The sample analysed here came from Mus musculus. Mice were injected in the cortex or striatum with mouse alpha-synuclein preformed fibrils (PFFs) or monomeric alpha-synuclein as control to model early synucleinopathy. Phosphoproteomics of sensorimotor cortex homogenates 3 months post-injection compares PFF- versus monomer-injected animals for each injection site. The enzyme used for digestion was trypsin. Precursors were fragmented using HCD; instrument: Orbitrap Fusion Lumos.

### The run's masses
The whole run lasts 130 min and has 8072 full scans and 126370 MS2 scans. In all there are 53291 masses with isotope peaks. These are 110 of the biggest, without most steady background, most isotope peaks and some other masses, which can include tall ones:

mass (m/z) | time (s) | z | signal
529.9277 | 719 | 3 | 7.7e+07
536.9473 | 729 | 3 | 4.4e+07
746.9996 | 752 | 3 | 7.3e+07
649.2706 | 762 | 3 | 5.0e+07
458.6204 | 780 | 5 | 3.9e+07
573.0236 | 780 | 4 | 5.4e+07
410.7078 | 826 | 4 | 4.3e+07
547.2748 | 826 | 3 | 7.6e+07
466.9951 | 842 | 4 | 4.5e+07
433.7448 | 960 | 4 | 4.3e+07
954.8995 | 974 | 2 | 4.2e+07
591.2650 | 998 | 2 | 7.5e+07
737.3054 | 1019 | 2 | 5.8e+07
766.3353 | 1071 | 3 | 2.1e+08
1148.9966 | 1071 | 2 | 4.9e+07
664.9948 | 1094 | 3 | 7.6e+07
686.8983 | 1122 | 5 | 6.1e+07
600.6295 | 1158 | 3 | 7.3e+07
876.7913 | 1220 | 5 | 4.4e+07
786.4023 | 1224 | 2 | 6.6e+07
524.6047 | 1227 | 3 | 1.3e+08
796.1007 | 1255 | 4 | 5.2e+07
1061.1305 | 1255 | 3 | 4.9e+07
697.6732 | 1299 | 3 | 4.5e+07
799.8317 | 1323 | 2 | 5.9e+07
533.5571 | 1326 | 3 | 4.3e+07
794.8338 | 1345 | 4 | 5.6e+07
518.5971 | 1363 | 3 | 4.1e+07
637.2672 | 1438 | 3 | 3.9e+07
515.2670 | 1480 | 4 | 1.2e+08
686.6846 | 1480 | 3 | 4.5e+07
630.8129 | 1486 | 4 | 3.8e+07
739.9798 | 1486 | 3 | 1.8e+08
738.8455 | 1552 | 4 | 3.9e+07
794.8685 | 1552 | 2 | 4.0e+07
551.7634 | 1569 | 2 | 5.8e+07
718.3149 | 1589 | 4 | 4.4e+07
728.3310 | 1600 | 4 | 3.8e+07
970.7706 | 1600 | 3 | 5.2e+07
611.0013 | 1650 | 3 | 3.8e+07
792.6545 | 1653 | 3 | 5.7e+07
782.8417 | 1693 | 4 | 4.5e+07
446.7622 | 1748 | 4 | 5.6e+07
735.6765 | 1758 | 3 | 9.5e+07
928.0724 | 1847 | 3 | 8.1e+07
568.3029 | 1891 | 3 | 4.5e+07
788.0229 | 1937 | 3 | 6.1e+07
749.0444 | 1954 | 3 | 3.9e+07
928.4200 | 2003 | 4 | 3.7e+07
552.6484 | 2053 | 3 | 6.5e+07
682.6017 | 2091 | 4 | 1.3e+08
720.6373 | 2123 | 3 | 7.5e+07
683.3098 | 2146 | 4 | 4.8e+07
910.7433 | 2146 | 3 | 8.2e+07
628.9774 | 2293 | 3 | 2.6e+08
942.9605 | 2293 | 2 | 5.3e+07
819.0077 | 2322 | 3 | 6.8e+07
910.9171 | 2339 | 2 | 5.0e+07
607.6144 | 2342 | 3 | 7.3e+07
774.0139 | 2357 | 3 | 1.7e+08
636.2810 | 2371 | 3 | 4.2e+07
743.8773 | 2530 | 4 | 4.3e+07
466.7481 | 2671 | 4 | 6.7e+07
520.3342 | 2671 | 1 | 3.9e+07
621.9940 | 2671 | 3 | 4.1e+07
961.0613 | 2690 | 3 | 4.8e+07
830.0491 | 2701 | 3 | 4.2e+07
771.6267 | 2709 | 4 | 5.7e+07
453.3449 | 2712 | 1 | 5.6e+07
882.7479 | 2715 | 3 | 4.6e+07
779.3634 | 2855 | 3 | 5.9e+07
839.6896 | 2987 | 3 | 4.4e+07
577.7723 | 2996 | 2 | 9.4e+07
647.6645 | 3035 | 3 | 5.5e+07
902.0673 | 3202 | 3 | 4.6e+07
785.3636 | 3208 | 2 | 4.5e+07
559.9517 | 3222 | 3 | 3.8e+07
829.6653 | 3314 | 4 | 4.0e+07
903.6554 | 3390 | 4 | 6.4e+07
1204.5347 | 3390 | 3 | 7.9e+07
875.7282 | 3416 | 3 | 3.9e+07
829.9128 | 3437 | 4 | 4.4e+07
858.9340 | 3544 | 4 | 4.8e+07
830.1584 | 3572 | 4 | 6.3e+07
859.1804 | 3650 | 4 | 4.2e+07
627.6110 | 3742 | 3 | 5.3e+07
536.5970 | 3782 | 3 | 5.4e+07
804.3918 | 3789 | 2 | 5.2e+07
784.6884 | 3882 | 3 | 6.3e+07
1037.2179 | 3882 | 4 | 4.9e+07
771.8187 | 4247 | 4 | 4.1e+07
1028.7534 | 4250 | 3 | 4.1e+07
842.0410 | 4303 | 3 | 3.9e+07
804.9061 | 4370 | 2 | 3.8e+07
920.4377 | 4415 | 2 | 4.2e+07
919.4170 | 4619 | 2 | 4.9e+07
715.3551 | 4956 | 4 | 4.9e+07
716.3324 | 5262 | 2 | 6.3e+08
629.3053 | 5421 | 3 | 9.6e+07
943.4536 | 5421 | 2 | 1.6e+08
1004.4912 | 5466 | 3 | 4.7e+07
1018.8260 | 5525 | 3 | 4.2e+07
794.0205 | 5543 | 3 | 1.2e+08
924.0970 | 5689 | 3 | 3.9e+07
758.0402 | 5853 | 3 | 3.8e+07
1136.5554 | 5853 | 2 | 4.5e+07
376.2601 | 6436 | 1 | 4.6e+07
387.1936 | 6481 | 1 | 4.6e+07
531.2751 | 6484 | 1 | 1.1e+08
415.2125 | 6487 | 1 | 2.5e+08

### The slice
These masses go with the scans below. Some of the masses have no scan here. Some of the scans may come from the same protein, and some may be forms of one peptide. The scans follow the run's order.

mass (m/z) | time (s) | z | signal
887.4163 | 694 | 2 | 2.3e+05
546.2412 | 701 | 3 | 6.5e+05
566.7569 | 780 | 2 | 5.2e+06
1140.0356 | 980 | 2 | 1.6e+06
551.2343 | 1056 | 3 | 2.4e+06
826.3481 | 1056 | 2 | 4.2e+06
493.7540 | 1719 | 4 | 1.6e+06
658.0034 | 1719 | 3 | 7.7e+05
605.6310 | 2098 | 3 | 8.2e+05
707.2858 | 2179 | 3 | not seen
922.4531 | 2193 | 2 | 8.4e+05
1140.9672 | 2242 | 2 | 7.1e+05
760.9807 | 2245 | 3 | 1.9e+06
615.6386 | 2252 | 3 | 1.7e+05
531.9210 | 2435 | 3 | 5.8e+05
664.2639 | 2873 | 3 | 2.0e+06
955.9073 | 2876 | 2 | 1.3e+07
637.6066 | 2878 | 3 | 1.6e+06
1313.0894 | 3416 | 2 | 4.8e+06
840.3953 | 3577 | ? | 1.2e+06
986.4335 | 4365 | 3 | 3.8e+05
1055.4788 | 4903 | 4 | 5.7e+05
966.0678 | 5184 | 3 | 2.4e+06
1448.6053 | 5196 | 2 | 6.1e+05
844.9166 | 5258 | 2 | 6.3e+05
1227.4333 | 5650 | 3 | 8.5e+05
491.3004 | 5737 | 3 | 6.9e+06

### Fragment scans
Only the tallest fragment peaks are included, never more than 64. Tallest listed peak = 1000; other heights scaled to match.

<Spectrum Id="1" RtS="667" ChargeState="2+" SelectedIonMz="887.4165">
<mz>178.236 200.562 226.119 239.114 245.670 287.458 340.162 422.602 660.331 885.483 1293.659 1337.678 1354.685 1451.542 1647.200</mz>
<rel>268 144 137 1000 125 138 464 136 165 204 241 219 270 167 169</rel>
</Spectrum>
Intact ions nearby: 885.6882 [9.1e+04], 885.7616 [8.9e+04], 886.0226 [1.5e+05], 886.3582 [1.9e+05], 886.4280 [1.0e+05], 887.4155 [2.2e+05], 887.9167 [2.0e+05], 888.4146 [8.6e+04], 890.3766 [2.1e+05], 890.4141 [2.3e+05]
Fragment annotation:
m/z 226.12: internal PQ
m/z 239.11: b2
m/z 340.16: b3
m/z 660.33: y6
m/z 885.48: y8
Assignment: THTPSPTS(+79.97)PKSNSPQK (prob. 0.45); or THTPS(+79.97)PTSPKSNSPQK (prob. 0.35); or anything else (prob. 0.20)
The site of the modification is ambiguous.
Source protein: Adenylyl cyclase-associated protein 2 (Cap2, Q9CYT6), if the peptide is right

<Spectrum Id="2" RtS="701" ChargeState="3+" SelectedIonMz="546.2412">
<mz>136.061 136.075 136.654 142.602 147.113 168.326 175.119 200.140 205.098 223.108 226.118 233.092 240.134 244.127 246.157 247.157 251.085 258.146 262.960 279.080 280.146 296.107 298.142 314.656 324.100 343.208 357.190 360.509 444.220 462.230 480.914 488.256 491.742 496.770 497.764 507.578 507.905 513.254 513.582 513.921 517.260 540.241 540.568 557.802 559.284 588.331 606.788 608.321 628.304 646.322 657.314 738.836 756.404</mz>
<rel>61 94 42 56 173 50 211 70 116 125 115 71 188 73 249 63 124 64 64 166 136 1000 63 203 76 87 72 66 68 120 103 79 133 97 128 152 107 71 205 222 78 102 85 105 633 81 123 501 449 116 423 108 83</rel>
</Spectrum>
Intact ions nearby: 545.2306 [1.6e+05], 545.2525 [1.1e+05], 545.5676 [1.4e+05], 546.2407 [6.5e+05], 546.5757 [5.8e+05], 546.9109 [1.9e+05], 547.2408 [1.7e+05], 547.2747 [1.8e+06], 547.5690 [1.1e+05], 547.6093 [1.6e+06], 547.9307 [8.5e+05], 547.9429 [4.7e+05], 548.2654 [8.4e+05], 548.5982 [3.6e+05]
Fragment annotation:
m/z 136.08: imm(Y)
m/z 175.12: y1
m/z 223.11: y4-NH3++
m/z 240.13: internal EK-H2O
m/z 246.16: y2
m/z 258.15: internal EK
m/z 280.15: y5++
m/z 296.11: a2
m/z 314.66: y6-H3PO4++
m/z 324.10: b2
m/z 357.19: y3-H2O
m/z 444.22: y4-H2O
m/z 462.23: y4
m/z 491.74: y8++
m/z 513.58: prec-H3PO4+++
m/z 513.92: prec-H3PO4+++ M+1
m/z 540.24: prec-H2O+++
m/z 540.57: prec-NH3+++
m/z 557.80: y10-H3PO4++
m/z 559.28: y5
m/z 606.79: y10++
m/z 608.32: y11-H3PO4++
m/z 628.30: y6-H3PO4
m/z 657.31: y11++
m/z 738.84: y12++
m/z 756.40: y7-H3PO4
Assignment: C(+57.02)YTTEKKS(+79.97)PSEAR (prob. 0.99)
Source protein: Microtubule-associated protein 1B (Map1b, P14873)

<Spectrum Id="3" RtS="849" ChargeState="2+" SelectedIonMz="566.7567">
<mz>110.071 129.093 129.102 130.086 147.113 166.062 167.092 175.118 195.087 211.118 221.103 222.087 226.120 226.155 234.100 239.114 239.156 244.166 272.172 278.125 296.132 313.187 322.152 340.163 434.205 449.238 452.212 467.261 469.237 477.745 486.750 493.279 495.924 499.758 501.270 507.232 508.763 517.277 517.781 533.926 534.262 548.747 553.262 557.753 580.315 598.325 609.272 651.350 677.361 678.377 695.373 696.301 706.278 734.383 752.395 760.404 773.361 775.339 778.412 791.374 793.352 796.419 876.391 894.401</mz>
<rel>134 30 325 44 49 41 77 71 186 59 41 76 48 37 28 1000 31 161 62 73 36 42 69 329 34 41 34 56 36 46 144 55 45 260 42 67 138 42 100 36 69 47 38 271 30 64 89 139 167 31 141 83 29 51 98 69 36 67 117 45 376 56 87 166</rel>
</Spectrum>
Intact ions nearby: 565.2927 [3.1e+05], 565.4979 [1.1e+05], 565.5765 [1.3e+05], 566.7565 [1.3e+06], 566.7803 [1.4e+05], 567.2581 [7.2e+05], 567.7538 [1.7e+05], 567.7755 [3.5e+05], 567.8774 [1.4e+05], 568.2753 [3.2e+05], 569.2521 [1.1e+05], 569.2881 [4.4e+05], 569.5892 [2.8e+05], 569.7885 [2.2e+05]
Fragment annotation:
m/z 110.07: imm(H)
m/z 129.10: y1-H2O
m/z 130.09: y1-NH3
m/z 147.11: y1
m/z 211.12: a2
m/z 221.10: b2-H2O
m/z 226.16: y2-H2O
m/z 239.11: b2
m/z 244.17: y2
m/z 296.13: y5-H2O++
m/z 313.19: y3-H3PO4
m/z 322.15: b3-H2O
m/z 340.16: b3
m/z 507.23: y9-H2O++
m/z 557.75: prec-H2O++
m/z 598.33: y6-H3PO4
m/z 609.27: y5
m/z 695.37: y7-H3PO4
m/z 696.30: y6
m/z 775.34: y7-H2O
m/z 791.37: b8-H3PO4
m/z 793.35: y7
m/z 796.42: y8-H3PO4
m/z 876.39: y8-H2O
m/z 894.40: y8
Assignment: THTPSPTS(+79.97)PK (prob. 0.95)
Source protein: Adenylyl cyclase-associated protein 2 (Cap2, Q9CYT6)

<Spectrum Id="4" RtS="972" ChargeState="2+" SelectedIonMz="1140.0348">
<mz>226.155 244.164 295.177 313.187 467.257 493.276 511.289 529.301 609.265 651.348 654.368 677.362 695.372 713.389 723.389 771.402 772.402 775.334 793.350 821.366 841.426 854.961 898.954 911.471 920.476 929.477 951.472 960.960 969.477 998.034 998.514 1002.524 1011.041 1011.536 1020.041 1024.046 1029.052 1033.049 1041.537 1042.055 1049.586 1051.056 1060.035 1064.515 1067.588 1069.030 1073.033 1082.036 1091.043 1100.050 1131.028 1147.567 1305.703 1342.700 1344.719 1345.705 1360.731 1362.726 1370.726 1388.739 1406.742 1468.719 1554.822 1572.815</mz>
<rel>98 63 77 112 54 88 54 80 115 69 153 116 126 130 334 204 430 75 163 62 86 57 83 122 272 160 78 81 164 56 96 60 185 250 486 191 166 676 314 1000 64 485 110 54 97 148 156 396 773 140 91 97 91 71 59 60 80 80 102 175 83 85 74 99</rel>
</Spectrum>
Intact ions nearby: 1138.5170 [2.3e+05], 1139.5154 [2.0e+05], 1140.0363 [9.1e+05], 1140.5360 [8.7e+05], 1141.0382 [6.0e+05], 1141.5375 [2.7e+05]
Against scan 3, this peptide measures about 1146.56 Da heavier. Shared peaks include scan 3's y2, y5 and y7.
Fragment annotation:
m/z 226.16: y2-H2O
m/z 244.16: y2
m/z 313.19: y3-H3PO4
m/z 511.29: y5-H3PO4
m/z 609.27: y5
m/z 654.37: b6
m/z 695.37: y7-H3PO4
m/z 723.39: b7-H3PO4
m/z 775.33: y7-H2O
m/z 793.35: y7
m/z 821.37: b7
m/z 898.95: y16-H3PO4++
m/z 1049.59: b10-H3PO4
m/z 1091.04: prec-H3PO4++
m/z 1131.03: prec-H2O++
m/z 1147.57: b10
m/z 1360.73: y13-H3PO4
m/z 1388.74: b13-H3PO4
m/z 1468.72: b13-H2O
m/z 1572.82: b15-H3PO4
Assignment: AQGQIRS(+79.97)PTKTHTPSPTS(+79.97)PK (prob. 0.65); or AQGQIRSPTKTHT(+79.97)PSPTS(+79.97)PK (prob. 0.10); or AQGQIRS(+79.97)PTKTHTPSPT(+79.97)SPK (prob. 0.05); or AQGQIRS(+79.97)PTKTHTPS(+79.97)PTSPK (prob. 0.05); or anything else (prob. 0.15)
The site of the modification is ambiguous.
Source protein: Adenylyl cyclase-associated protein 2 (Cap2, Q9CYT6)

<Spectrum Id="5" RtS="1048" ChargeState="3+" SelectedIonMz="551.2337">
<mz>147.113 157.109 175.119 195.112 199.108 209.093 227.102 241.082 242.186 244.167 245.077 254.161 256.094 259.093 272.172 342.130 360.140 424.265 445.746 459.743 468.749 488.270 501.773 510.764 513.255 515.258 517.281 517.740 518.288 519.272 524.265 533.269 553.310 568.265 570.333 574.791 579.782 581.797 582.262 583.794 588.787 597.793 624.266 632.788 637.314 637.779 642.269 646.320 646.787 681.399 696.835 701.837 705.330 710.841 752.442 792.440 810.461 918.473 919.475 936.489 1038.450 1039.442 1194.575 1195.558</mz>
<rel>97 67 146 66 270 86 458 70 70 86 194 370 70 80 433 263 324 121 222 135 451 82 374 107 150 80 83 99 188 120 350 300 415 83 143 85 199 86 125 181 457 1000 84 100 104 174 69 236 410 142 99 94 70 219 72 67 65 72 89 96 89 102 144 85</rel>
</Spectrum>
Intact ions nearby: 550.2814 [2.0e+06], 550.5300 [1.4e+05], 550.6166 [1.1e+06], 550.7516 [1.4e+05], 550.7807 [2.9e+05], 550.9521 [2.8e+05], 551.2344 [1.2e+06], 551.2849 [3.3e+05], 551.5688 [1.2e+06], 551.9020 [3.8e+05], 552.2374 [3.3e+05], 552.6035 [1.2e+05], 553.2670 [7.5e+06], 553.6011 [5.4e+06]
Fragment annotation:
m/z 199.11: internal EP-CO
m/z 209.09: internal EP-H2O
m/z 227.10: internal EP
m/z 241.08: internal EE-H2O
m/z 245.08: y2-H2O
m/z 254.16: b2
m/z 259.09: internal EE
m/z 342.13: y3-H2O
m/z 360.14: y3
m/z 424.27: b4
m/z 468.75: b9-H3PO4++
m/z 517.74: b9++
m/z 533.27: b10-H3PO4++
m/z 553.31: b5
m/z 582.26: b10++
m/z 597.79: b11-H3PO4++
m/z 637.78: b11-H2O++
m/z 646.32: b12-H3PO4++
m/z 646.79: b11++
m/z 681.40: b6
m/z 710.84: b13-H3PO4++
m/z 752.44: b7
m/z 936.49: b9-H3PO4
m/z 1194.58: b11-H3PO4
Assignment: RPGLEKAS(+79.97)DEEPED (prob. 0.99)
Source protein: DIS3-like exonuclease 2 (Dis3l2, Q8CI75)

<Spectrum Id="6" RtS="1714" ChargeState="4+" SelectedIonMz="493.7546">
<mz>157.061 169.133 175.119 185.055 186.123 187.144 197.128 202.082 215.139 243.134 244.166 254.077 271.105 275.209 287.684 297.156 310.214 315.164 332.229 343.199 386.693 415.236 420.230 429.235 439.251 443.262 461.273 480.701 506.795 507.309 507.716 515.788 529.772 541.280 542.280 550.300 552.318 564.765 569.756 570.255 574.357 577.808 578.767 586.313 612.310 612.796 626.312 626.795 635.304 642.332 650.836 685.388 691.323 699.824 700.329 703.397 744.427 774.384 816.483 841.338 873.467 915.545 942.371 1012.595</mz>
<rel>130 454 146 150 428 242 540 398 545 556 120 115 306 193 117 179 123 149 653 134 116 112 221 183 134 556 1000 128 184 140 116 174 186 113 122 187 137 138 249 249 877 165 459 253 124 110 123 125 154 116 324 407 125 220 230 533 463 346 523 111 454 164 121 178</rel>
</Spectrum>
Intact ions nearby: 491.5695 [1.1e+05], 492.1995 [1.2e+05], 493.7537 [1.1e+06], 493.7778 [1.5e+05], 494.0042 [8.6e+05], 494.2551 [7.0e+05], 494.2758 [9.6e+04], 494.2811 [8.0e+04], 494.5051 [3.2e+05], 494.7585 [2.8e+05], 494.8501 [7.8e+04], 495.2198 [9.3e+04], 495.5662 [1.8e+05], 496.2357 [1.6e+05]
Fragment annotation:
m/z 169.13: internal PV-CO
m/z 185.06: b2-NH3
m/z 186.12: internal GK
m/z 197.13: internal PV
m/z 202.08: b2
m/z 215.14: internal LE-CO
m/z 243.13: internal LE
m/z 271.11: b3-H3PO4
m/z 275.21: y2
m/z 287.68: y5++
m/z 297.16: internal EGK-H2O
m/z 310.21: internal PVL
m/z 315.16: internal EGK
m/z 332.23: y3
m/z 343.20: y6-H2O++
m/z 443.26: y4-H2O
m/z 461.27: y4
m/z 480.70: b8++
m/z 529.77: b10-H3PO4++
m/z 569.76: b10-H2O++
m/z 570.26: b10-NH3++
m/z 574.36: y5
m/z 578.77: b10++
m/z 586.31: b11-H3PO4++
m/z 626.80: b11-NH3++
m/z 635.30: b11++
m/z 650.84: b12-H3PO4++
m/z 685.39: y6-H2O
m/z 699.82: b12++
m/z 700.33: b12++ M+1
m/z 703.40: y6
m/z 816.48: y7
m/z 841.34: b7-H2O
m/z 915.55: y8
m/z 1012.60: y9
Assignment: SNS(+79.97)PQKHTPVLELEGKK (prob. 0.90); or SNSPQKHT(+79.97)PVLELEGKK (prob. 0.10)
The site of the modification is ambiguous.
Source protein: Adenylyl cyclase-associated protein 2 (Cap2, Q9CYT6)

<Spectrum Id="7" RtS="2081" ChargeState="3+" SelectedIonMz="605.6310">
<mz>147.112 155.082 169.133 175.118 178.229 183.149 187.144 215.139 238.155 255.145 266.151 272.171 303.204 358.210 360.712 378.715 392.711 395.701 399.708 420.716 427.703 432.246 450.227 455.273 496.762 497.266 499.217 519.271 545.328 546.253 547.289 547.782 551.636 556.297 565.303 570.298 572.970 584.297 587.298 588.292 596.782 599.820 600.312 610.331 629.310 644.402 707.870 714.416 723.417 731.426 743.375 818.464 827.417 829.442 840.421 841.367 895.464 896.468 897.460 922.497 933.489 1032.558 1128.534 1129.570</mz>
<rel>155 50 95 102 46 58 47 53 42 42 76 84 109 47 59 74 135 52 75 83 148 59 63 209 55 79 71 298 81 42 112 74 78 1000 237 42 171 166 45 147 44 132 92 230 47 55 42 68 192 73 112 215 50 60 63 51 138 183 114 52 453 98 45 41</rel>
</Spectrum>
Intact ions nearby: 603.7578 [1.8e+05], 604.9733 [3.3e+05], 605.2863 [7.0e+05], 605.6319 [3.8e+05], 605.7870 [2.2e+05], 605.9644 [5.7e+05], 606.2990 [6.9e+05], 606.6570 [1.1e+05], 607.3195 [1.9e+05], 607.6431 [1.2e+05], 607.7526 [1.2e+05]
Fragment annotation:
m/z 147.11: y1
m/z 303.20: y3
m/z 392.71: b7-H3PO4++
m/z 432.25: y4
m/z 450.23: b8-H3PO4++
m/z 455.27: b4-CH4SO
m/z 499.22: b8++
m/z 519.27: b4
m/z 545.33: y5
m/z 556.30: y11-H2O++
m/z 565.30: y11++
m/z 572.97: prec-H3PO4+++
m/z 584.30: prec-CH4SO+++
m/z 588.29: b5-H3PO4
m/z 599.82: y12-H3PO4++
m/z 644.40: y6
m/z 714.42: y7-NH3
m/z 731.43: y7
m/z 818.46: y8
m/z 933.49: y9
m/z 1032.56: y10
Assignment: RM(+15.99)SKS(+79.97)PVDSSVLEGVK (prob. 0.98)
Source protein: PEX5-related protein (Pex5l, Q8C437)

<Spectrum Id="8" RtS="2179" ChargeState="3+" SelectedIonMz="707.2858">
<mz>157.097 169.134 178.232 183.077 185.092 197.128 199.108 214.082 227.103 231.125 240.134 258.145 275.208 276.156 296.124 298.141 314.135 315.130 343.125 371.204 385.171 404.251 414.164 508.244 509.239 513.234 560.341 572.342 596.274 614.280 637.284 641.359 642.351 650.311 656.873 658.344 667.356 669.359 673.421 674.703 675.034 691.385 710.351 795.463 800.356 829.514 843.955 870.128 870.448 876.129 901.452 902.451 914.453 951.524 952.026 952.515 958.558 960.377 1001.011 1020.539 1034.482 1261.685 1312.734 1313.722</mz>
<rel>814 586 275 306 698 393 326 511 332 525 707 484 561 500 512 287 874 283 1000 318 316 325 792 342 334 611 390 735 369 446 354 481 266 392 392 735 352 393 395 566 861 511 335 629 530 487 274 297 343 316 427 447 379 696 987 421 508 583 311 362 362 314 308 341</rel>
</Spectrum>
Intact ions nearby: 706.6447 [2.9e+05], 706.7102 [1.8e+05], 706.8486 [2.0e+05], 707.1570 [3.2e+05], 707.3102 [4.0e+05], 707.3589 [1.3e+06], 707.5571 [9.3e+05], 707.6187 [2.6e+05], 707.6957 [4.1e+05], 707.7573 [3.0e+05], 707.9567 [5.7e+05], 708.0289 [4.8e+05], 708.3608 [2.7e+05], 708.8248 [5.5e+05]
Fragment annotation:
m/z 185.09: b2-H3PO4
m/z 258.15: y2-H2O
m/z 276.16: y2
m/z 508.24: y4
m/z 637.28: y5
m/z 800.36: y6
m/z 960.38: y7
Assignment: T(+79.97)TRSPDTSAYC(+57.02)YETMEK (prob. 0.40); or TTRS(+79.97)PDTSAYC(+57.02)YETMEK (prob. 0.25); or TTRSPDTS(+79.97)AYC(+57.02)YETMEK (prob. 0.10); or TT(+79.97)RSPDTSAYC(+57.02)YETMEK (prob. 0.05); or anything else (prob. 0.20)
The site of the modification is ambiguous.
Source protein: Microtubule-associated protein 1B (Map1b, P14873), if the peptide is right

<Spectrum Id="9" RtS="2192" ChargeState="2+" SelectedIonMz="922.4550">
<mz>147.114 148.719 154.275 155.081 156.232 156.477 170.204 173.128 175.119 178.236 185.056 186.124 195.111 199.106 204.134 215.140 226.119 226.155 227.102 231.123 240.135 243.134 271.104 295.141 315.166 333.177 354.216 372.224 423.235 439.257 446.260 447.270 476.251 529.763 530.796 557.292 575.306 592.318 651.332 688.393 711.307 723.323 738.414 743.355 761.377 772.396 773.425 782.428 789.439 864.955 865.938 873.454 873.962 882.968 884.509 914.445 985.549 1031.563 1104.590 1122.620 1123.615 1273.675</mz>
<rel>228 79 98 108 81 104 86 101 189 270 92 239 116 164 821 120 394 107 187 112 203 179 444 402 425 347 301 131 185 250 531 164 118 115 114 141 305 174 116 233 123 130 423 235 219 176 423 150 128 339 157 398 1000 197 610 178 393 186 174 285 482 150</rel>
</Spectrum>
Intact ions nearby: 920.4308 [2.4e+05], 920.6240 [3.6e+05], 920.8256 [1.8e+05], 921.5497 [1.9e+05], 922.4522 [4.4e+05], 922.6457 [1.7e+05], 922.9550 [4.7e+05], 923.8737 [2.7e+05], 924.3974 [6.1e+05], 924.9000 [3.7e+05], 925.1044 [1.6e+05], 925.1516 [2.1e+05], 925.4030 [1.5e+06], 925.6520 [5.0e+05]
Relative to scan 6, this peptide measures about 128.09 Da lighter. Moved by the same mass: scan 6's y2 to 147.11 (y1 here), y3 to 204.13 (y2 here), y4 to 333.18 (y3 here), y5 to 446.26 (y4 here), y6 to 575.31 (y5 here).
Fragment annotation:
m/z 147.11: y1
m/z 185.06: b2-NH3
m/z 186.12: y2-H2O
m/z 199.11: internal TP
m/z 204.13: y2
m/z 215.14: internal LE-CO
m/z 226.12: internal PQ
m/z 243.13: internal LE
m/z 271.10: b3-H3PO4
m/z 315.17: y3-H2O
m/z 333.18: y3
m/z 354.22: internal PQK
m/z 439.26: internal PVLE
m/z 446.26: y4
m/z 529.76: b10-H3PO4++
m/z 557.29: y5-H2O
m/z 575.31: y5
m/z 592.32: internal PQKHT
m/z 688.39: y6
m/z 738.41: y13++
m/z 761.38: b7-H3PO4
m/z 873.45: prec-H3PO4++
m/z 884.51: y8
m/z 985.55: y9
m/z 1104.59: y10-H2O
m/z 1122.62: y10
Assignment: SNS(+79.97)PQKHTPVLELEGK (prob. 0.80); or S(+79.97)NSPQKHTPVLELEGK (prob. 0.20)
The site of the modification is ambiguous.
Source protein: Adenylyl cyclase-associated protein 2 (Cap2, Q9CYT6)

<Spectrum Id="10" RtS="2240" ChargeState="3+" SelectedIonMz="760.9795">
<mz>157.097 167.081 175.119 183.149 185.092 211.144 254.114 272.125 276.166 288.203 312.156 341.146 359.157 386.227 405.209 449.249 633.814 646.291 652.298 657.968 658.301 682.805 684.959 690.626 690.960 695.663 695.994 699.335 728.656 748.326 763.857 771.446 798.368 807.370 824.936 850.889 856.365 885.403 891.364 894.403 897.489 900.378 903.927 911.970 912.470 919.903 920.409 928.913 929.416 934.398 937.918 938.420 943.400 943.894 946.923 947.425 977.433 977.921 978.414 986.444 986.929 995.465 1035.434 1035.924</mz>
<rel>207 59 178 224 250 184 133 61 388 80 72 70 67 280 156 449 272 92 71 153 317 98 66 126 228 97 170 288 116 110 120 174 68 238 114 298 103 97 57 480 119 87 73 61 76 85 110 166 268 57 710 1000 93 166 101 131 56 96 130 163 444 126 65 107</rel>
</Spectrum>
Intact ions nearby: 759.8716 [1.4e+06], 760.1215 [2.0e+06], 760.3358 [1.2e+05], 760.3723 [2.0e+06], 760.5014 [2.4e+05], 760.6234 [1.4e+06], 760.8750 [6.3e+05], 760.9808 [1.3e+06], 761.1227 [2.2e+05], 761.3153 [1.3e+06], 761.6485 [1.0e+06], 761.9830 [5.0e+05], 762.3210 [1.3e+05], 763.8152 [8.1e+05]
Fragment annotation:
m/z 175.12: y1
m/z 183.15: a2
m/z 211.14: b2
m/z 254.11: internal PSS-H2O
m/z 272.13: internal PSS
m/z 276.17: y2
m/z 359.16: internal PSSS
m/z 386.23: y6++
m/z 405.21: y3
m/z 449.25: y8-H3PO4++
m/z 682.81: y12-H3PO4++
m/z 748.33: y13-H3PO4++
m/z 771.45: y6
m/z 856.37: y15-H3PO4++
m/z 897.49: y8-H3PO4
m/z 995.47: y8
m/z 1035.43: y19-H3PO4++
Assignment: LPSSSSEMGS(+79.97)QDGS(+79.97)PLRETR (prob. 0.95)
Source protein: Glutathione hydrolase 7 (Ggt7, Q99JP7)

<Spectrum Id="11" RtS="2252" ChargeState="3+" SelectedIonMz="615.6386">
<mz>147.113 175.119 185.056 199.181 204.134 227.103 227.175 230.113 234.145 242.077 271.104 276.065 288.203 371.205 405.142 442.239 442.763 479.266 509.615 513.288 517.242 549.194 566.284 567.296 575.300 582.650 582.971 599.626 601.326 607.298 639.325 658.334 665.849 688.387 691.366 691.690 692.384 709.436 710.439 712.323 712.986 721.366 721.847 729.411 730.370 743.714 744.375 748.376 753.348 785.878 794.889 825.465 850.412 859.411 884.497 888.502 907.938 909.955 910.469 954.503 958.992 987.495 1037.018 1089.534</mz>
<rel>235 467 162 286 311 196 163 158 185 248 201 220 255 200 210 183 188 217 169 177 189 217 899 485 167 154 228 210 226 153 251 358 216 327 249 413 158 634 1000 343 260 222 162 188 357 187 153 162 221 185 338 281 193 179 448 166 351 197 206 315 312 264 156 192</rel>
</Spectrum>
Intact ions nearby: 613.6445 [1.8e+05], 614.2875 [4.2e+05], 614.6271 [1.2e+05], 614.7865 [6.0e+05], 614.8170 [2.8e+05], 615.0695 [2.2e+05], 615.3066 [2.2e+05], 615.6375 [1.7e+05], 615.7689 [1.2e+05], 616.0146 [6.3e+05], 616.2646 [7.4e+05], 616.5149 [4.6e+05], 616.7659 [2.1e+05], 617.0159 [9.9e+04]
Fragment annotation:
m/z 147.11: y1
m/z 185.06: b2-NH3
m/z 204.13: y2
m/z 271.10: b3-H2O
m/z 442.76: y8++
m/z 575.30: y5
m/z 582.65: prec-H3PO4+++
m/z 665.85: y11++
m/z 688.39: y6
m/z 721.37: y12-NH3++
m/z 729.41: y13-H3PO4++
m/z 884.50: y8
Assignment: SNSPQKHT(+79.97)PVLELEGK picked at isotope +1 (prob. 0.30); or SNS(+79.97)PQKHTPVLELEGK picked at isotope +1 (prob. 0.20); or S(+79.97)NSPQKHTPVLELEGK picked at isotope +1 (prob. 0.10); or anything else (prob. 0.40)
The site of the modification is ambiguous.
Source protein: Adenylyl cyclase-associated protein 2 (Cap2, Q9CYT6), if the peptide is right

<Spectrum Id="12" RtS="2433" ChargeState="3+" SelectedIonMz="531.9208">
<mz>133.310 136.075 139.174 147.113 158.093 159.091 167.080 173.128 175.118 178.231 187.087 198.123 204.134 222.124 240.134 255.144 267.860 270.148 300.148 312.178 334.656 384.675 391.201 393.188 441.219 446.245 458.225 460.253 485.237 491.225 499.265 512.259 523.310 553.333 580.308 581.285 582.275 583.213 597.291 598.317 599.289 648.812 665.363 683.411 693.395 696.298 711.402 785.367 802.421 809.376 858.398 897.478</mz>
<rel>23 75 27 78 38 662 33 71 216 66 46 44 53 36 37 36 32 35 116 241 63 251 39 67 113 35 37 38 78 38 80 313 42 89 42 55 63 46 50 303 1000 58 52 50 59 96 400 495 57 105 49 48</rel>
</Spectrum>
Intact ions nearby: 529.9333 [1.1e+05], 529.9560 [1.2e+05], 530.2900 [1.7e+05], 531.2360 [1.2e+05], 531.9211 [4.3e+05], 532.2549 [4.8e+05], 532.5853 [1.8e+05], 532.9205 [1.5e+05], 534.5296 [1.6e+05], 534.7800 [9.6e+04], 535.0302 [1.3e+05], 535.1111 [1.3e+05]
Fragment annotation:
m/z 158.09: y1-NH3
m/z 159.09: imm(W)
m/z 175.12: y1
m/z 300.15: y5++
m/z 312.18: y2
m/z 384.68: y6-NH3++
m/z 393.19: y6++
m/z 441.22: y3
m/z 485.24: b5-H3PO4
m/z 499.27: prec-H3PO4+++
m/z 512.26: y4
m/z 583.21: b5
m/z 598.32: b6-H3PO4
m/z 599.29: y5
m/z 696.30: b6
m/z 711.40: b7-H3PO4
m/z 785.37: y6
m/z 809.38: b7
m/z 897.48: b8-H3PO4
Assignment: T(+79.97)GSKELLWSAEHR (prob. 0.55); or TGS(+79.97)KELLWSAEHR (prob. 0.45)
The site of the modification is ambiguous.
Source protein: PEX5-related protein (Pex5l, Q8C437)

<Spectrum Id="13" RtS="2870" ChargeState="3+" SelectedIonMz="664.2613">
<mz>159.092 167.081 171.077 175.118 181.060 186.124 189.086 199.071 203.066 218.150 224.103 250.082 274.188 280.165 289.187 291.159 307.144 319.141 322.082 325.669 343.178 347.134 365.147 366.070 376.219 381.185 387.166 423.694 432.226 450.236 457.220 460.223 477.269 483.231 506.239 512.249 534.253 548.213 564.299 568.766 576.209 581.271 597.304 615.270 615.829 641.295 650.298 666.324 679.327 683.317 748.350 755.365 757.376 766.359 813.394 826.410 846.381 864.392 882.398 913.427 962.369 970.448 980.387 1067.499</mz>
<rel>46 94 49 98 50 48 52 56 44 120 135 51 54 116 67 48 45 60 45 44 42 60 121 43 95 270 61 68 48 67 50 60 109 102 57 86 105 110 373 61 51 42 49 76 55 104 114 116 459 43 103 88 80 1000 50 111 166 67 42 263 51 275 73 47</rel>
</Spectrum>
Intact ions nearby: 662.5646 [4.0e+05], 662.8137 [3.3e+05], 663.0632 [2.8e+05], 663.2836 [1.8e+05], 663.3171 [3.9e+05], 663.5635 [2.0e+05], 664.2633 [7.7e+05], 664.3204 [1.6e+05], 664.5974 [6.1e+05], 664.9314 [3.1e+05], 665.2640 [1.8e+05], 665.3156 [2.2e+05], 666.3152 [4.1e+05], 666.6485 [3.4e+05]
Fragment annotation:
m/z 189.09: a2
m/z 199.07: b2-H2O
m/z 203.07: internal SD
m/z 218.15: y2
m/z 289.19: y3
m/z 322.08: internal S(+79.97)PG
m/z 366.07: b3-H2O
m/z 376.22: y4
m/z 457.22: y9++
m/z 477.27: y5
m/z 534.25: y11++
m/z 564.30: y6
m/z 568.77: y12-H3PO4++
m/z 576.21: b5-H2O
m/z 650.30: y13-H3PO4++
m/z 679.33: y7
m/z 748.35: y8-H2O
m/z 755.37: y15-H3PO4++
m/z 766.36: y8
m/z 913.43: y9
m/z 970.45: y10
m/z 980.39: b9-H3PO4
m/z 1067.50: y11
Assignment: ESS(+79.97)PLYS(+79.97)PGFSDSTSAAK (prob. 0.75); or ES(+79.97)SPLYS(+79.97)PGFSDSTSAAK (prob. 0.25)
The site of the modification is ambiguous.
Source protein: Microtubule-associated protein 1B (Map1b, P14873)

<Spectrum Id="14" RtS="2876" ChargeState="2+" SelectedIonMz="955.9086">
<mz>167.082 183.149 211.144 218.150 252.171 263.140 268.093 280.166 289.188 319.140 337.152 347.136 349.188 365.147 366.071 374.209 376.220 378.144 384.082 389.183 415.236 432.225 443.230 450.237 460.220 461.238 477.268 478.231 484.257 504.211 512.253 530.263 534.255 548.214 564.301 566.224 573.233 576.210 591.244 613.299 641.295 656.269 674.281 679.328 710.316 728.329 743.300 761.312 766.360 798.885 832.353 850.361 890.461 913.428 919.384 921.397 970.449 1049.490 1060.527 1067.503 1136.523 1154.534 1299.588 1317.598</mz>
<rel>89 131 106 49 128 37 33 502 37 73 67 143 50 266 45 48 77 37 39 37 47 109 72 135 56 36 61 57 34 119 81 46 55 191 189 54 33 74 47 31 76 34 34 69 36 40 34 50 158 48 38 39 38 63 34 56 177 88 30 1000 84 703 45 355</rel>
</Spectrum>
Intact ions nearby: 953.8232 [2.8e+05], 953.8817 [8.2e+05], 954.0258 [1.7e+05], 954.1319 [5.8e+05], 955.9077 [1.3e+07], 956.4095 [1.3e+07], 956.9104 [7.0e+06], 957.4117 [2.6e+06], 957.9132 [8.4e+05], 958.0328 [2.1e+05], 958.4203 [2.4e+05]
Fragment annotation:
m/z 183.15: internal PL-CO
m/z 211.14: internal PL
m/z 218.15: y2
m/z 289.19: y3
m/z 366.07: b3-H2O
m/z 374.21: internal PLY
m/z 376.22: y4
m/z 378.14: internal S(+79.97)PL
m/z 384.08: b3
m/z 389.18: internal SPGF
m/z 461.24: internal PLYS
m/z 477.27: y5
m/z 504.21: internal PGFSD
m/z 534.26: y11++
m/z 564.30: y6
m/z 576.21: b5-H2O
m/z 591.24: internal PGFSDS
m/z 679.33: y7
m/z 766.36: y8
m/z 798.89: y16-H3PO4++
m/z 913.43: y9
m/z 970.45: y10
m/z 1049.49: y11-H2O
m/z 1067.50: y11
m/z 1136.52: y12-H2O
m/z 1154.53: y12
m/z 1299.59: y13-H2O
m/z 1317.60: y13
Assignment: ESS(+79.97)PLYSPGFSDSTSAAK (prob. 0.95)
Source protein: Microtubule-associated protein 1B (Map1b, P14873)

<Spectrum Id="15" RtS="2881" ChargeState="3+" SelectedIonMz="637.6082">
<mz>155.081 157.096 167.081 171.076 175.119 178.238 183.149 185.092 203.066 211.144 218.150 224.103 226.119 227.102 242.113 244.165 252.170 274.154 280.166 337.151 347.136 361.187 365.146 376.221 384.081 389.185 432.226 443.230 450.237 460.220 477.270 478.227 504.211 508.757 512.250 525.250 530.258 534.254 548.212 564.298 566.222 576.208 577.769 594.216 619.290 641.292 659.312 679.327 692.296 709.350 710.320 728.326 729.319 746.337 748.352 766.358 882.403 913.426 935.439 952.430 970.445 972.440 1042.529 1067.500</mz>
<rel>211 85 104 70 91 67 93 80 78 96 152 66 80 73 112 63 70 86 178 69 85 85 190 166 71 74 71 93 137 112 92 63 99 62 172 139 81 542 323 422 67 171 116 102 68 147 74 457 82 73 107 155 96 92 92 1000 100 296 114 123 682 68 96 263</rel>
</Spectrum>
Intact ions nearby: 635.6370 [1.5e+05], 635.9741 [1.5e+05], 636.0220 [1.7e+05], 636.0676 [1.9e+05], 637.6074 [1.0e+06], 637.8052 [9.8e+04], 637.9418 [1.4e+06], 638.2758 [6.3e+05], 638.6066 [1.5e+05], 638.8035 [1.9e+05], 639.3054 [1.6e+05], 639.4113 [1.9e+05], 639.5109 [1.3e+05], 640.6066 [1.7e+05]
The same neutral mass as scan 14, at another charge and at about the same time. Recurring here: that scan's y5, y6, y7, y8, y9, y10, y11 and y11++.
Fragment annotation:
m/z 155.08: internal PG
m/z 157.10: internal SP-CO
m/z 167.08: internal SP-H2O
m/z 183.15: internal PL-CO
m/z 185.09: internal SP
m/z 203.07: internal SD
m/z 211.14: internal PL
m/z 218.15: y2
m/z 224.10: internal SPG-H2O
m/z 242.11: internal SPG
m/z 376.22: y4
m/z 384.08: b3
m/z 389.19: internal SPGF
m/z 477.27: y5
m/z 504.21: internal PGFSD
m/z 525.25: y11-H2O++
m/z 534.25: y11++
m/z 564.30: y6
m/z 566.22: a5
m/z 576.21: b5-H2O
m/z 577.77: y12++
m/z 594.22: b5
m/z 679.33: y7
m/z 746.34: b7-H3PO4
m/z 748.35: y8-H2O
m/z 766.36: y8
m/z 913.43: y9
m/z 952.43: y10-H2O
m/z 970.45: y10
m/z 1067.50: y11
Assignment: ESS(+79.97)PLYSPGFSDSTSAAK (prob. 0.75); or ES(+79.97)SPLYSPGFSDSTSAAK (prob. 0.25)
The site of the modification is ambiguous.
Source protein: Microtubule-associated protein 1B (Map1b, P14873)

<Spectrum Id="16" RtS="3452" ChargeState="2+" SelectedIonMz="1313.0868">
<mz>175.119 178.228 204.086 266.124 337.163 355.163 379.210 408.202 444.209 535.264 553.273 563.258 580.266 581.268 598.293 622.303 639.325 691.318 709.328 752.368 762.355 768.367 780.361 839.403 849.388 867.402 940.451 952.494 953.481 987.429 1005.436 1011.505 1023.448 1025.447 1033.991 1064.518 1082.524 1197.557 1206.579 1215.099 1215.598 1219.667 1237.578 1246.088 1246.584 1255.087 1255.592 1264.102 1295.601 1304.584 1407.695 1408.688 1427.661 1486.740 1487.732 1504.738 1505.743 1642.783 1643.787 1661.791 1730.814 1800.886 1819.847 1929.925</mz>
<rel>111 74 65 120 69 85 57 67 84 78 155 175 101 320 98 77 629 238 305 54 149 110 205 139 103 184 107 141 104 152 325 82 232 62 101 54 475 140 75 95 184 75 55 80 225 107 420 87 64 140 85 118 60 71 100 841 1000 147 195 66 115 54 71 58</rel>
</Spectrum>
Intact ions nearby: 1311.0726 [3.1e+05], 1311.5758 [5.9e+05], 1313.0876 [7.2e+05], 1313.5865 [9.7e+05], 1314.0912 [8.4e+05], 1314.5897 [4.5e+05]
Fragment annotation:
m/z 175.12: y1
m/z 266.12: internal HQ
m/z 337.16: internal AHQ
m/z 355.16: b4-H2O
m/z 379.21: y3
m/z 408.20: internal AAHQ
m/z 444.21: b5
m/z 553.27: a6
m/z 563.26: b6-H2O
m/z 581.27: b6
m/z 622.30: y5-NH3
m/z 639.33: y5
m/z 691.32: b7-H2O
m/z 709.33: b7
m/z 752.37: a8
m/z 762.36: b8-H2O
m/z 768.37: y6
m/z 780.36: b8
m/z 839.40: y7
m/z 849.39: b9-H2O
m/z 867.40: b9
m/z 940.45: y8
m/z 1023.45: b11-H3PO4
m/z 1064.52: y10-H2O
m/z 1082.52: y10
m/z 1197.56: y11
m/z 1264.10: prec-H3PO4++
m/z 1304.58: prec-NH3++
m/z 1407.70: y13
m/z 1408.69: y13 M+1
m/z 1486.74: y14-H2O
m/z 1487.73: y14-NH3
m/z 1504.74: y14
m/z 1505.74: y14 M+1
Assignment: ETAAAHQASSS(+79.97)PPIDAATAEPYGFR (prob. 0.80); or ETAAAHQASS(+79.97)SPPIDAATAEPYGFR (prob. 0.10); or ETAAAHQAS(+79.97)SSPPIDAATAEPYGFR (prob. 0.05)
The site of the modification is ambiguous.
Source protein: Microtubule-associated protein 1B (Map1b, P14873)

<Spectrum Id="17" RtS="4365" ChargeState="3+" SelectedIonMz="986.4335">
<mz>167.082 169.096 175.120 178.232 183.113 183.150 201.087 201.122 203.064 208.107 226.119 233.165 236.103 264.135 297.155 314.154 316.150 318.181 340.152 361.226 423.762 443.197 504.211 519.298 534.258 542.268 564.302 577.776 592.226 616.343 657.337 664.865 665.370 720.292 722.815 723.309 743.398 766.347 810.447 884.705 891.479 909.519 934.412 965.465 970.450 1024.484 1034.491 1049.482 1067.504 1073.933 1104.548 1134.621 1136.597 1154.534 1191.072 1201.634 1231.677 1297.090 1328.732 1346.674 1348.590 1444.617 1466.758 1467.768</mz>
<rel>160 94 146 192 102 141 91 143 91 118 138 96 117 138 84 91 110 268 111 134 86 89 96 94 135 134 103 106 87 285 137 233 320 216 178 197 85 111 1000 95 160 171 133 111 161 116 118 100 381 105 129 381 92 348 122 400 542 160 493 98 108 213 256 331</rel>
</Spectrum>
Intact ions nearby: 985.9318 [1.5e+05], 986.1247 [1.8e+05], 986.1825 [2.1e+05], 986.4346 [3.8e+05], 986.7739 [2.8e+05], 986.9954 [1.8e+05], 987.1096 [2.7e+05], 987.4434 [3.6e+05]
Fragment annotation:
m/z 201.12: y2-NH3
m/z 203.06: b2
m/z 316.15: b3
m/z 534.26: y11++
m/z 564.30: y6
m/z 577.78: y12++
m/z 766.35: y8
m/z 970.45: y10
m/z 1049.48: y11-H2O
m/z 1067.50: y11
m/z 1154.53: y12
Assignment: SDIS(+79.97)PLTPRESS(+79.97)PLYSPGFSDSTSAAK (prob. 0.40); or SDISPLT(+79.97)PRESS(+79.97)PLYSPGFSDSTSAAK (prob. 0.10); or SDIS(+79.97)PLT(+79.97)PRESSPLYSPGFSDSTSAAK (prob. 0.10); or SDISPLTPRES(+79.97)S(+79.97)PLYSPGFSDSTSAAK (prob. 0.10); or anything else (prob. 0.30)
The site of the modification is ambiguous.
Source protein: Microtubule-associated protein 1B (Map1b, P14873), if the peptide is right

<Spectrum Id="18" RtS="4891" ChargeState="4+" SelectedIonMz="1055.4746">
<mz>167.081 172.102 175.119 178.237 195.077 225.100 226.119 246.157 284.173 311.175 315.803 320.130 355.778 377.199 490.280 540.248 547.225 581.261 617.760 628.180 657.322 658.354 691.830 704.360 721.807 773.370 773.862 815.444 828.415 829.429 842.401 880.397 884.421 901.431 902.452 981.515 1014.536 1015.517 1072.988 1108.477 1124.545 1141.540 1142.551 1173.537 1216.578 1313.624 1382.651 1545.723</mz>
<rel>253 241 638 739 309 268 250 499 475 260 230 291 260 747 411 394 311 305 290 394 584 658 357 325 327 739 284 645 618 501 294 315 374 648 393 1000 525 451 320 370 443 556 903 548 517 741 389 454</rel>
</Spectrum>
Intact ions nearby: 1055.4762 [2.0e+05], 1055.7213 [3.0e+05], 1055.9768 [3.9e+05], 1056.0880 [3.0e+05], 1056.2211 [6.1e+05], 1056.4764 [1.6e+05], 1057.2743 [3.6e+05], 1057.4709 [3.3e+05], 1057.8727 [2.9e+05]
Fragment annotation:
m/z 284.17: y2
m/z 547.23: b5-H3PO4
m/z 628.18: b5-NH3
m/z 657.32: y12++
m/z 658.35: y6
m/z 691.83: y13-H3PO4++
m/z 773.37: y7
m/z 880.40: y16-H3PO4++
m/z 884.42: y8-NH3
m/z 901.43: y8
m/z 1014.54: y9
m/z 1216.58: y11
m/z 1313.62: y12
m/z 1382.65: y13-H3PO4
m/z 1545.72: y14-H3PO4
Assignment: QS(+79.97)PDHPTLGASVLHITENGPTEVDYS(+79.97)PSDIQDSSLSHK (prob. 0.65); or QSPDHPTLGAS(+79.97)VLHITENGPTEVDYS(+79.97)PSDIQDSSLSHK (prob. 0.10); or QSPDHPTLGASVLHIT(+79.97)ENGPTEVDYS(+79.97)PSDIQDSSLSHK (prob. 0.05); or anything else (prob. 0.20)
The site of the modification is ambiguous.
Source protein: Microtubule-associated protein 1B (Map1b, P14873), if the peptide is right

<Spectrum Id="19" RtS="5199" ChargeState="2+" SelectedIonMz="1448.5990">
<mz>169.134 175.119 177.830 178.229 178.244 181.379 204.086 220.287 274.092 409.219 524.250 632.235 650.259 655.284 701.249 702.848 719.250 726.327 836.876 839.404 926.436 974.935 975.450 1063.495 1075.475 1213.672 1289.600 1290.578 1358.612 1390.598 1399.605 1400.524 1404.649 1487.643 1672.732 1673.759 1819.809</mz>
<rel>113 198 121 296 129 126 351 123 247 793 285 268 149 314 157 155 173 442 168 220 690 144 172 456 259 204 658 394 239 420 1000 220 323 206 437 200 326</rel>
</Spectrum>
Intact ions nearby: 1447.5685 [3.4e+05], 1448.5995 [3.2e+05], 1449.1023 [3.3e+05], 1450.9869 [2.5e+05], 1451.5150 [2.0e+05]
Fragment annotation:
m/z 175.12: y1
m/z 409.22: y3
m/z 524.25: y4
m/z 632.24: b6-H2O
m/z 655.28: y5
m/z 726.33: y6
m/z 836.88: y15-H3PO4++
m/z 839.40: y7
m/z 926.44: y8
m/z 974.94: y17-H3PO4++
m/z 1063.50: y9
m/z 1289.60: y11
m/z 1358.61: y12-H3PO4
m/z 1399.61: prec-H3PO4++
m/z 1487.64: y13-H3PO4
m/z 1672.73: y15-H3PO4
m/z 1819.81: y16-H3PO4
Assignment: SEQSSMSIEFGQES(+79.97)PEHSLAMDFSR (prob. 0.99)
Source protein: Microtubule-associated protein 1B (Map1b, P14873)

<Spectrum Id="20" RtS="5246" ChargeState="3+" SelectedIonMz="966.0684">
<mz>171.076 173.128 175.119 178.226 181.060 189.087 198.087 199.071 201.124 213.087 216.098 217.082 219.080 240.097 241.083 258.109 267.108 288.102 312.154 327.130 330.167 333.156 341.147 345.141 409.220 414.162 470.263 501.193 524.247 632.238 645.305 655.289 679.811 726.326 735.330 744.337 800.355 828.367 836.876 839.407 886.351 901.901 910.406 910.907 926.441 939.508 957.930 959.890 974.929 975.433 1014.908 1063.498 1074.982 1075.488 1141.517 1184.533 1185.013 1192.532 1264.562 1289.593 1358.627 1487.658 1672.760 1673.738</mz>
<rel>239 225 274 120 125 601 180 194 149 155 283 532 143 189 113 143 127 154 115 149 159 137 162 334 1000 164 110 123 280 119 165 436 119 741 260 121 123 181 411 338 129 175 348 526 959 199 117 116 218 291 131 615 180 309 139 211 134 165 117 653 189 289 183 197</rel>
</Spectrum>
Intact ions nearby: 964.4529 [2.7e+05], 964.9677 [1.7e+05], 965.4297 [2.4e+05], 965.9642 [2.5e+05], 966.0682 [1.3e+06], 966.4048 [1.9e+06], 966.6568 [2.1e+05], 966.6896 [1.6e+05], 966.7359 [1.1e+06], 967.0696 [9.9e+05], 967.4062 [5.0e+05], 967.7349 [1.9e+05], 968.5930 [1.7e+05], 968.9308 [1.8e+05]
Same neutral mass as scan 19, at another charge. The peaks in common include scan 19's y3, y4, y5, y6, y7, y8, y9 and y11.
Fragment annotation:
m/z 173.13: internal SI-CO
m/z 175.12: y1
m/z 189.09: a2
m/z 198.09: internal QS-H2O
m/z 199.07: b2-H2O
m/z 201.12: internal SI
m/z 216.10: internal QS
m/z 217.08: b2
m/z 219.08: internal SM
m/z 240.10: internal EQ-H2O
m/z 258.11: internal EQ
m/z 267.11: internal EH
m/z 312.15: internal SIE-H2O
m/z 327.13: b3-H2O
m/z 330.17: internal SIE
m/z 333.16: internal FGQ
m/z 345.14: b3
m/z 409.22: y3
m/z 414.16: b4-H2O
m/z 501.19: b5-H2O
m/z 524.25: y4
m/z 632.24: b6-H2O
m/z 645.31: y11++
m/z 655.29: y5
m/z 679.81: y12-H3PO4++
m/z 726.33: y6
m/z 744.34: y13-H3PO4++
m/z 836.88: y15-H3PO4++
m/z 839.41: y7
m/z 910.41: y16-H3PO4++
m/z 910.91: y16-H3PO4++ M+1
m/z 926.44: y8
m/z 974.93: y17-H3PO4++
m/z 975.43: y17-H3PO4++ M+1
m/z 1014.91: y17-H2O++
m/z 1063.50: y9
m/z 1074.98: y19-H3PO4++
m/z 1075.49: y19-H3PO4++ M+1
m/z 1192.53: y10
m/z 1289.59: y11
m/z 1358.63: y12-H3PO4
m/z 1487.66: y13-H3PO4
Assignment: SEQSSMSIEFGQES(+79.97)PEHSLAMDFSR (prob. 0.99)
Source protein: Microtubule-associated protein 1B (Map1b, P14873)

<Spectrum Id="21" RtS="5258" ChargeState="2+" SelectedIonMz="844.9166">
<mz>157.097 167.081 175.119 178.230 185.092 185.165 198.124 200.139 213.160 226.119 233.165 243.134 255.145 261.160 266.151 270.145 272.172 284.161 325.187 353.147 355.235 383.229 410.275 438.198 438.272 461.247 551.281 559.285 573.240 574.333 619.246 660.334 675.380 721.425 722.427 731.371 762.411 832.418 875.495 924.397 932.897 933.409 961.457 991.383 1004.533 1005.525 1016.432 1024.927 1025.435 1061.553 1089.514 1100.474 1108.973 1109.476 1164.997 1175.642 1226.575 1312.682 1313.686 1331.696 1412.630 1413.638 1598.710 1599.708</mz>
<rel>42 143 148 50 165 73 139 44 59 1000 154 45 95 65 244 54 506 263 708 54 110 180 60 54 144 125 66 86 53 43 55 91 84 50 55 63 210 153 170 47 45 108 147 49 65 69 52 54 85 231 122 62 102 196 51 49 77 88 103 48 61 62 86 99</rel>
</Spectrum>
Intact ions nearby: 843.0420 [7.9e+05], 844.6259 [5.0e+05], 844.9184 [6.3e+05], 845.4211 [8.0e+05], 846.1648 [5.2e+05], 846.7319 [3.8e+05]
Fragment annotation:
m/z 175.12: y1
m/z 233.17: a2
m/z 261.16: b2
m/z 461.25: y4
m/z 574.33: y5
m/z 675.38: y6
m/z 762.41: y7
m/z 875.50: y8
m/z 1004.53: y9
m/z 1061.55: y10
Assignment: LFSS(+79.97)LGELSTISAQR (prob. 0.60); or LFS(+79.97)SLGELSTISAQR (prob. 0.40)
The site of the modification is ambiguous.
Source protein: SH3 and multiple ankyrin repeat domains protein 3 (Shank3, Q4ACU6)

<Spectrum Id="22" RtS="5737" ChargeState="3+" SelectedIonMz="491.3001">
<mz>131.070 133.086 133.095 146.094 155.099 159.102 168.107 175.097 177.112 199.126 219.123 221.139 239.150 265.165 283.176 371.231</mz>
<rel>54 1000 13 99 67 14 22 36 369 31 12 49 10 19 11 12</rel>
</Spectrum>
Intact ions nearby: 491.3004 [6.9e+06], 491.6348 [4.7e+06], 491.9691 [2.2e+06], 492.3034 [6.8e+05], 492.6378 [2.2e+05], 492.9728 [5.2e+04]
Fragment annotation: nothing assigned
Assignment: unidentified

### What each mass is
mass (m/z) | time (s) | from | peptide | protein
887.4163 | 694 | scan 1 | THTPSPTS(+79.97)PKSNSPQK (only a guess) | Cap2, if the peptide is right
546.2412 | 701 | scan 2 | C(+57.02)YTTEKKS(+79.97)PSEAR | Map1b
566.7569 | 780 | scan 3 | THTPSPTS(+79.97)PK | Cap2
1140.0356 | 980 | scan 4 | AQGQIRS(+79.97)PTKTHTPSPTS(+79.97)PK (site uncertain) | Cap2
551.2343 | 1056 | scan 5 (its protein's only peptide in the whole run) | RPGLEKAS(+79.97)DEEPED | Dis3l2 (rests on one peptide)
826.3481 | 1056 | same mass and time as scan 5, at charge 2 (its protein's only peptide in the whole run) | RPGLEKAS(+79.97)DEEPED | Dis3l2 (rests on one peptide)
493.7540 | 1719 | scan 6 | SNS(+79.97)PQKHTPVLELEGKK (site uncertain) | Cap2
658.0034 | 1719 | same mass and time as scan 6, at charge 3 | SNS(+79.97)PQKHTPVLELEGKK (site uncertain) | Cap2
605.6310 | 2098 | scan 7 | RM(+15.99)SKS(+79.97)PVDSSVLEGVK | Pex5l
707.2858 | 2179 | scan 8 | T(+79.97)TRSPDTSAYC(+57.02)YETMEK (only a guess) | Map1b, if the peptide is right
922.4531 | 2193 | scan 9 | SNS(+79.97)PQKHTPVLELEGK (site uncertain) | Cap2
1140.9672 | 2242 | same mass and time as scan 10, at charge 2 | LPSSSSEMGS(+79.97)QDGS(+79.97)PLRETR | Ggt7
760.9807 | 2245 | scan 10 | LPSSSSEMGS(+79.97)QDGS(+79.97)PLRETR | Ggt7
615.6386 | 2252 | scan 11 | SNSPQKHT(+79.97)PVLELEGK picked at isotope +1 (only a guess) | Cap2, if the peptide is right
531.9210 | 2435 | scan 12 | T(+79.97)GSKELLWSAEHR (site uncertain) | Pex5l
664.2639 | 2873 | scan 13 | ESS(+79.97)PLYS(+79.97)PGFSDSTSAAK (site uncertain) | Map1b
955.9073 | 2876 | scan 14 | ESS(+79.97)PLYSPGFSDSTSAAK | Map1b
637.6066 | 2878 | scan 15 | ESS(+79.97)PLYSPGFSDSTSAAK (site uncertain) | Map1b
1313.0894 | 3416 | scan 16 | ETAAAHQASSS(+79.97)PPIDAATAEPYGFR (site uncertain) | Map1b
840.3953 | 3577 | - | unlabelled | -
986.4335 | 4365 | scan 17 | SDIS(+79.97)PLTPRESS(+79.97)PLYSPGFSDSTSAAK (only a guess) | Map1b, if the peptide is right
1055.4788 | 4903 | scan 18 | QS(+79.97)PDHPTLGASVLHITENGPTEVDYS(+79.97)PSDIQDSSLSHK (uncertain) | Map1b, if the peptide is right
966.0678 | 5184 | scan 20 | SEQSSMSIEFGQES(+79.97)PEHSLAMDFSR | Map1b
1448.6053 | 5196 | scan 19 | SEQSSMSIEFGQES(+79.97)PEHSLAMDFSR | Map1b
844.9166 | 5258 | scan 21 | LFSS(+79.97)LGELSTISAQR (site uncertain) | Shank3
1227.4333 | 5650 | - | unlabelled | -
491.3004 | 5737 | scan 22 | likely an ethoxylated polymer, one of a series with steps of C2H4O | -

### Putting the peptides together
- Scans 2, 13, 14, 15, 16, 19 and 20: 4 peptides of Microtubule-associated protein 1B (Map1b, P14873). These scans cover residues 1636-1660, 1787-1829 and 2061-2073 of its 2464 residues. Scans 8, 17 and 18 may belong here too.
- Scans 3, 4, 6 and 9: 4 peptides of Adenylyl cyclase-associated protein 2 (Cap2, Q9CYT6). These scans cover residues 294-330 of its 476 residues. Scans 1 and 11 may belong here too.
- Scans 7 and 12: 2 peptides of PEX5-related protein (Pex5l, Q8C437). These scans cover residues 144-156 and 384-399 of its 567 residues.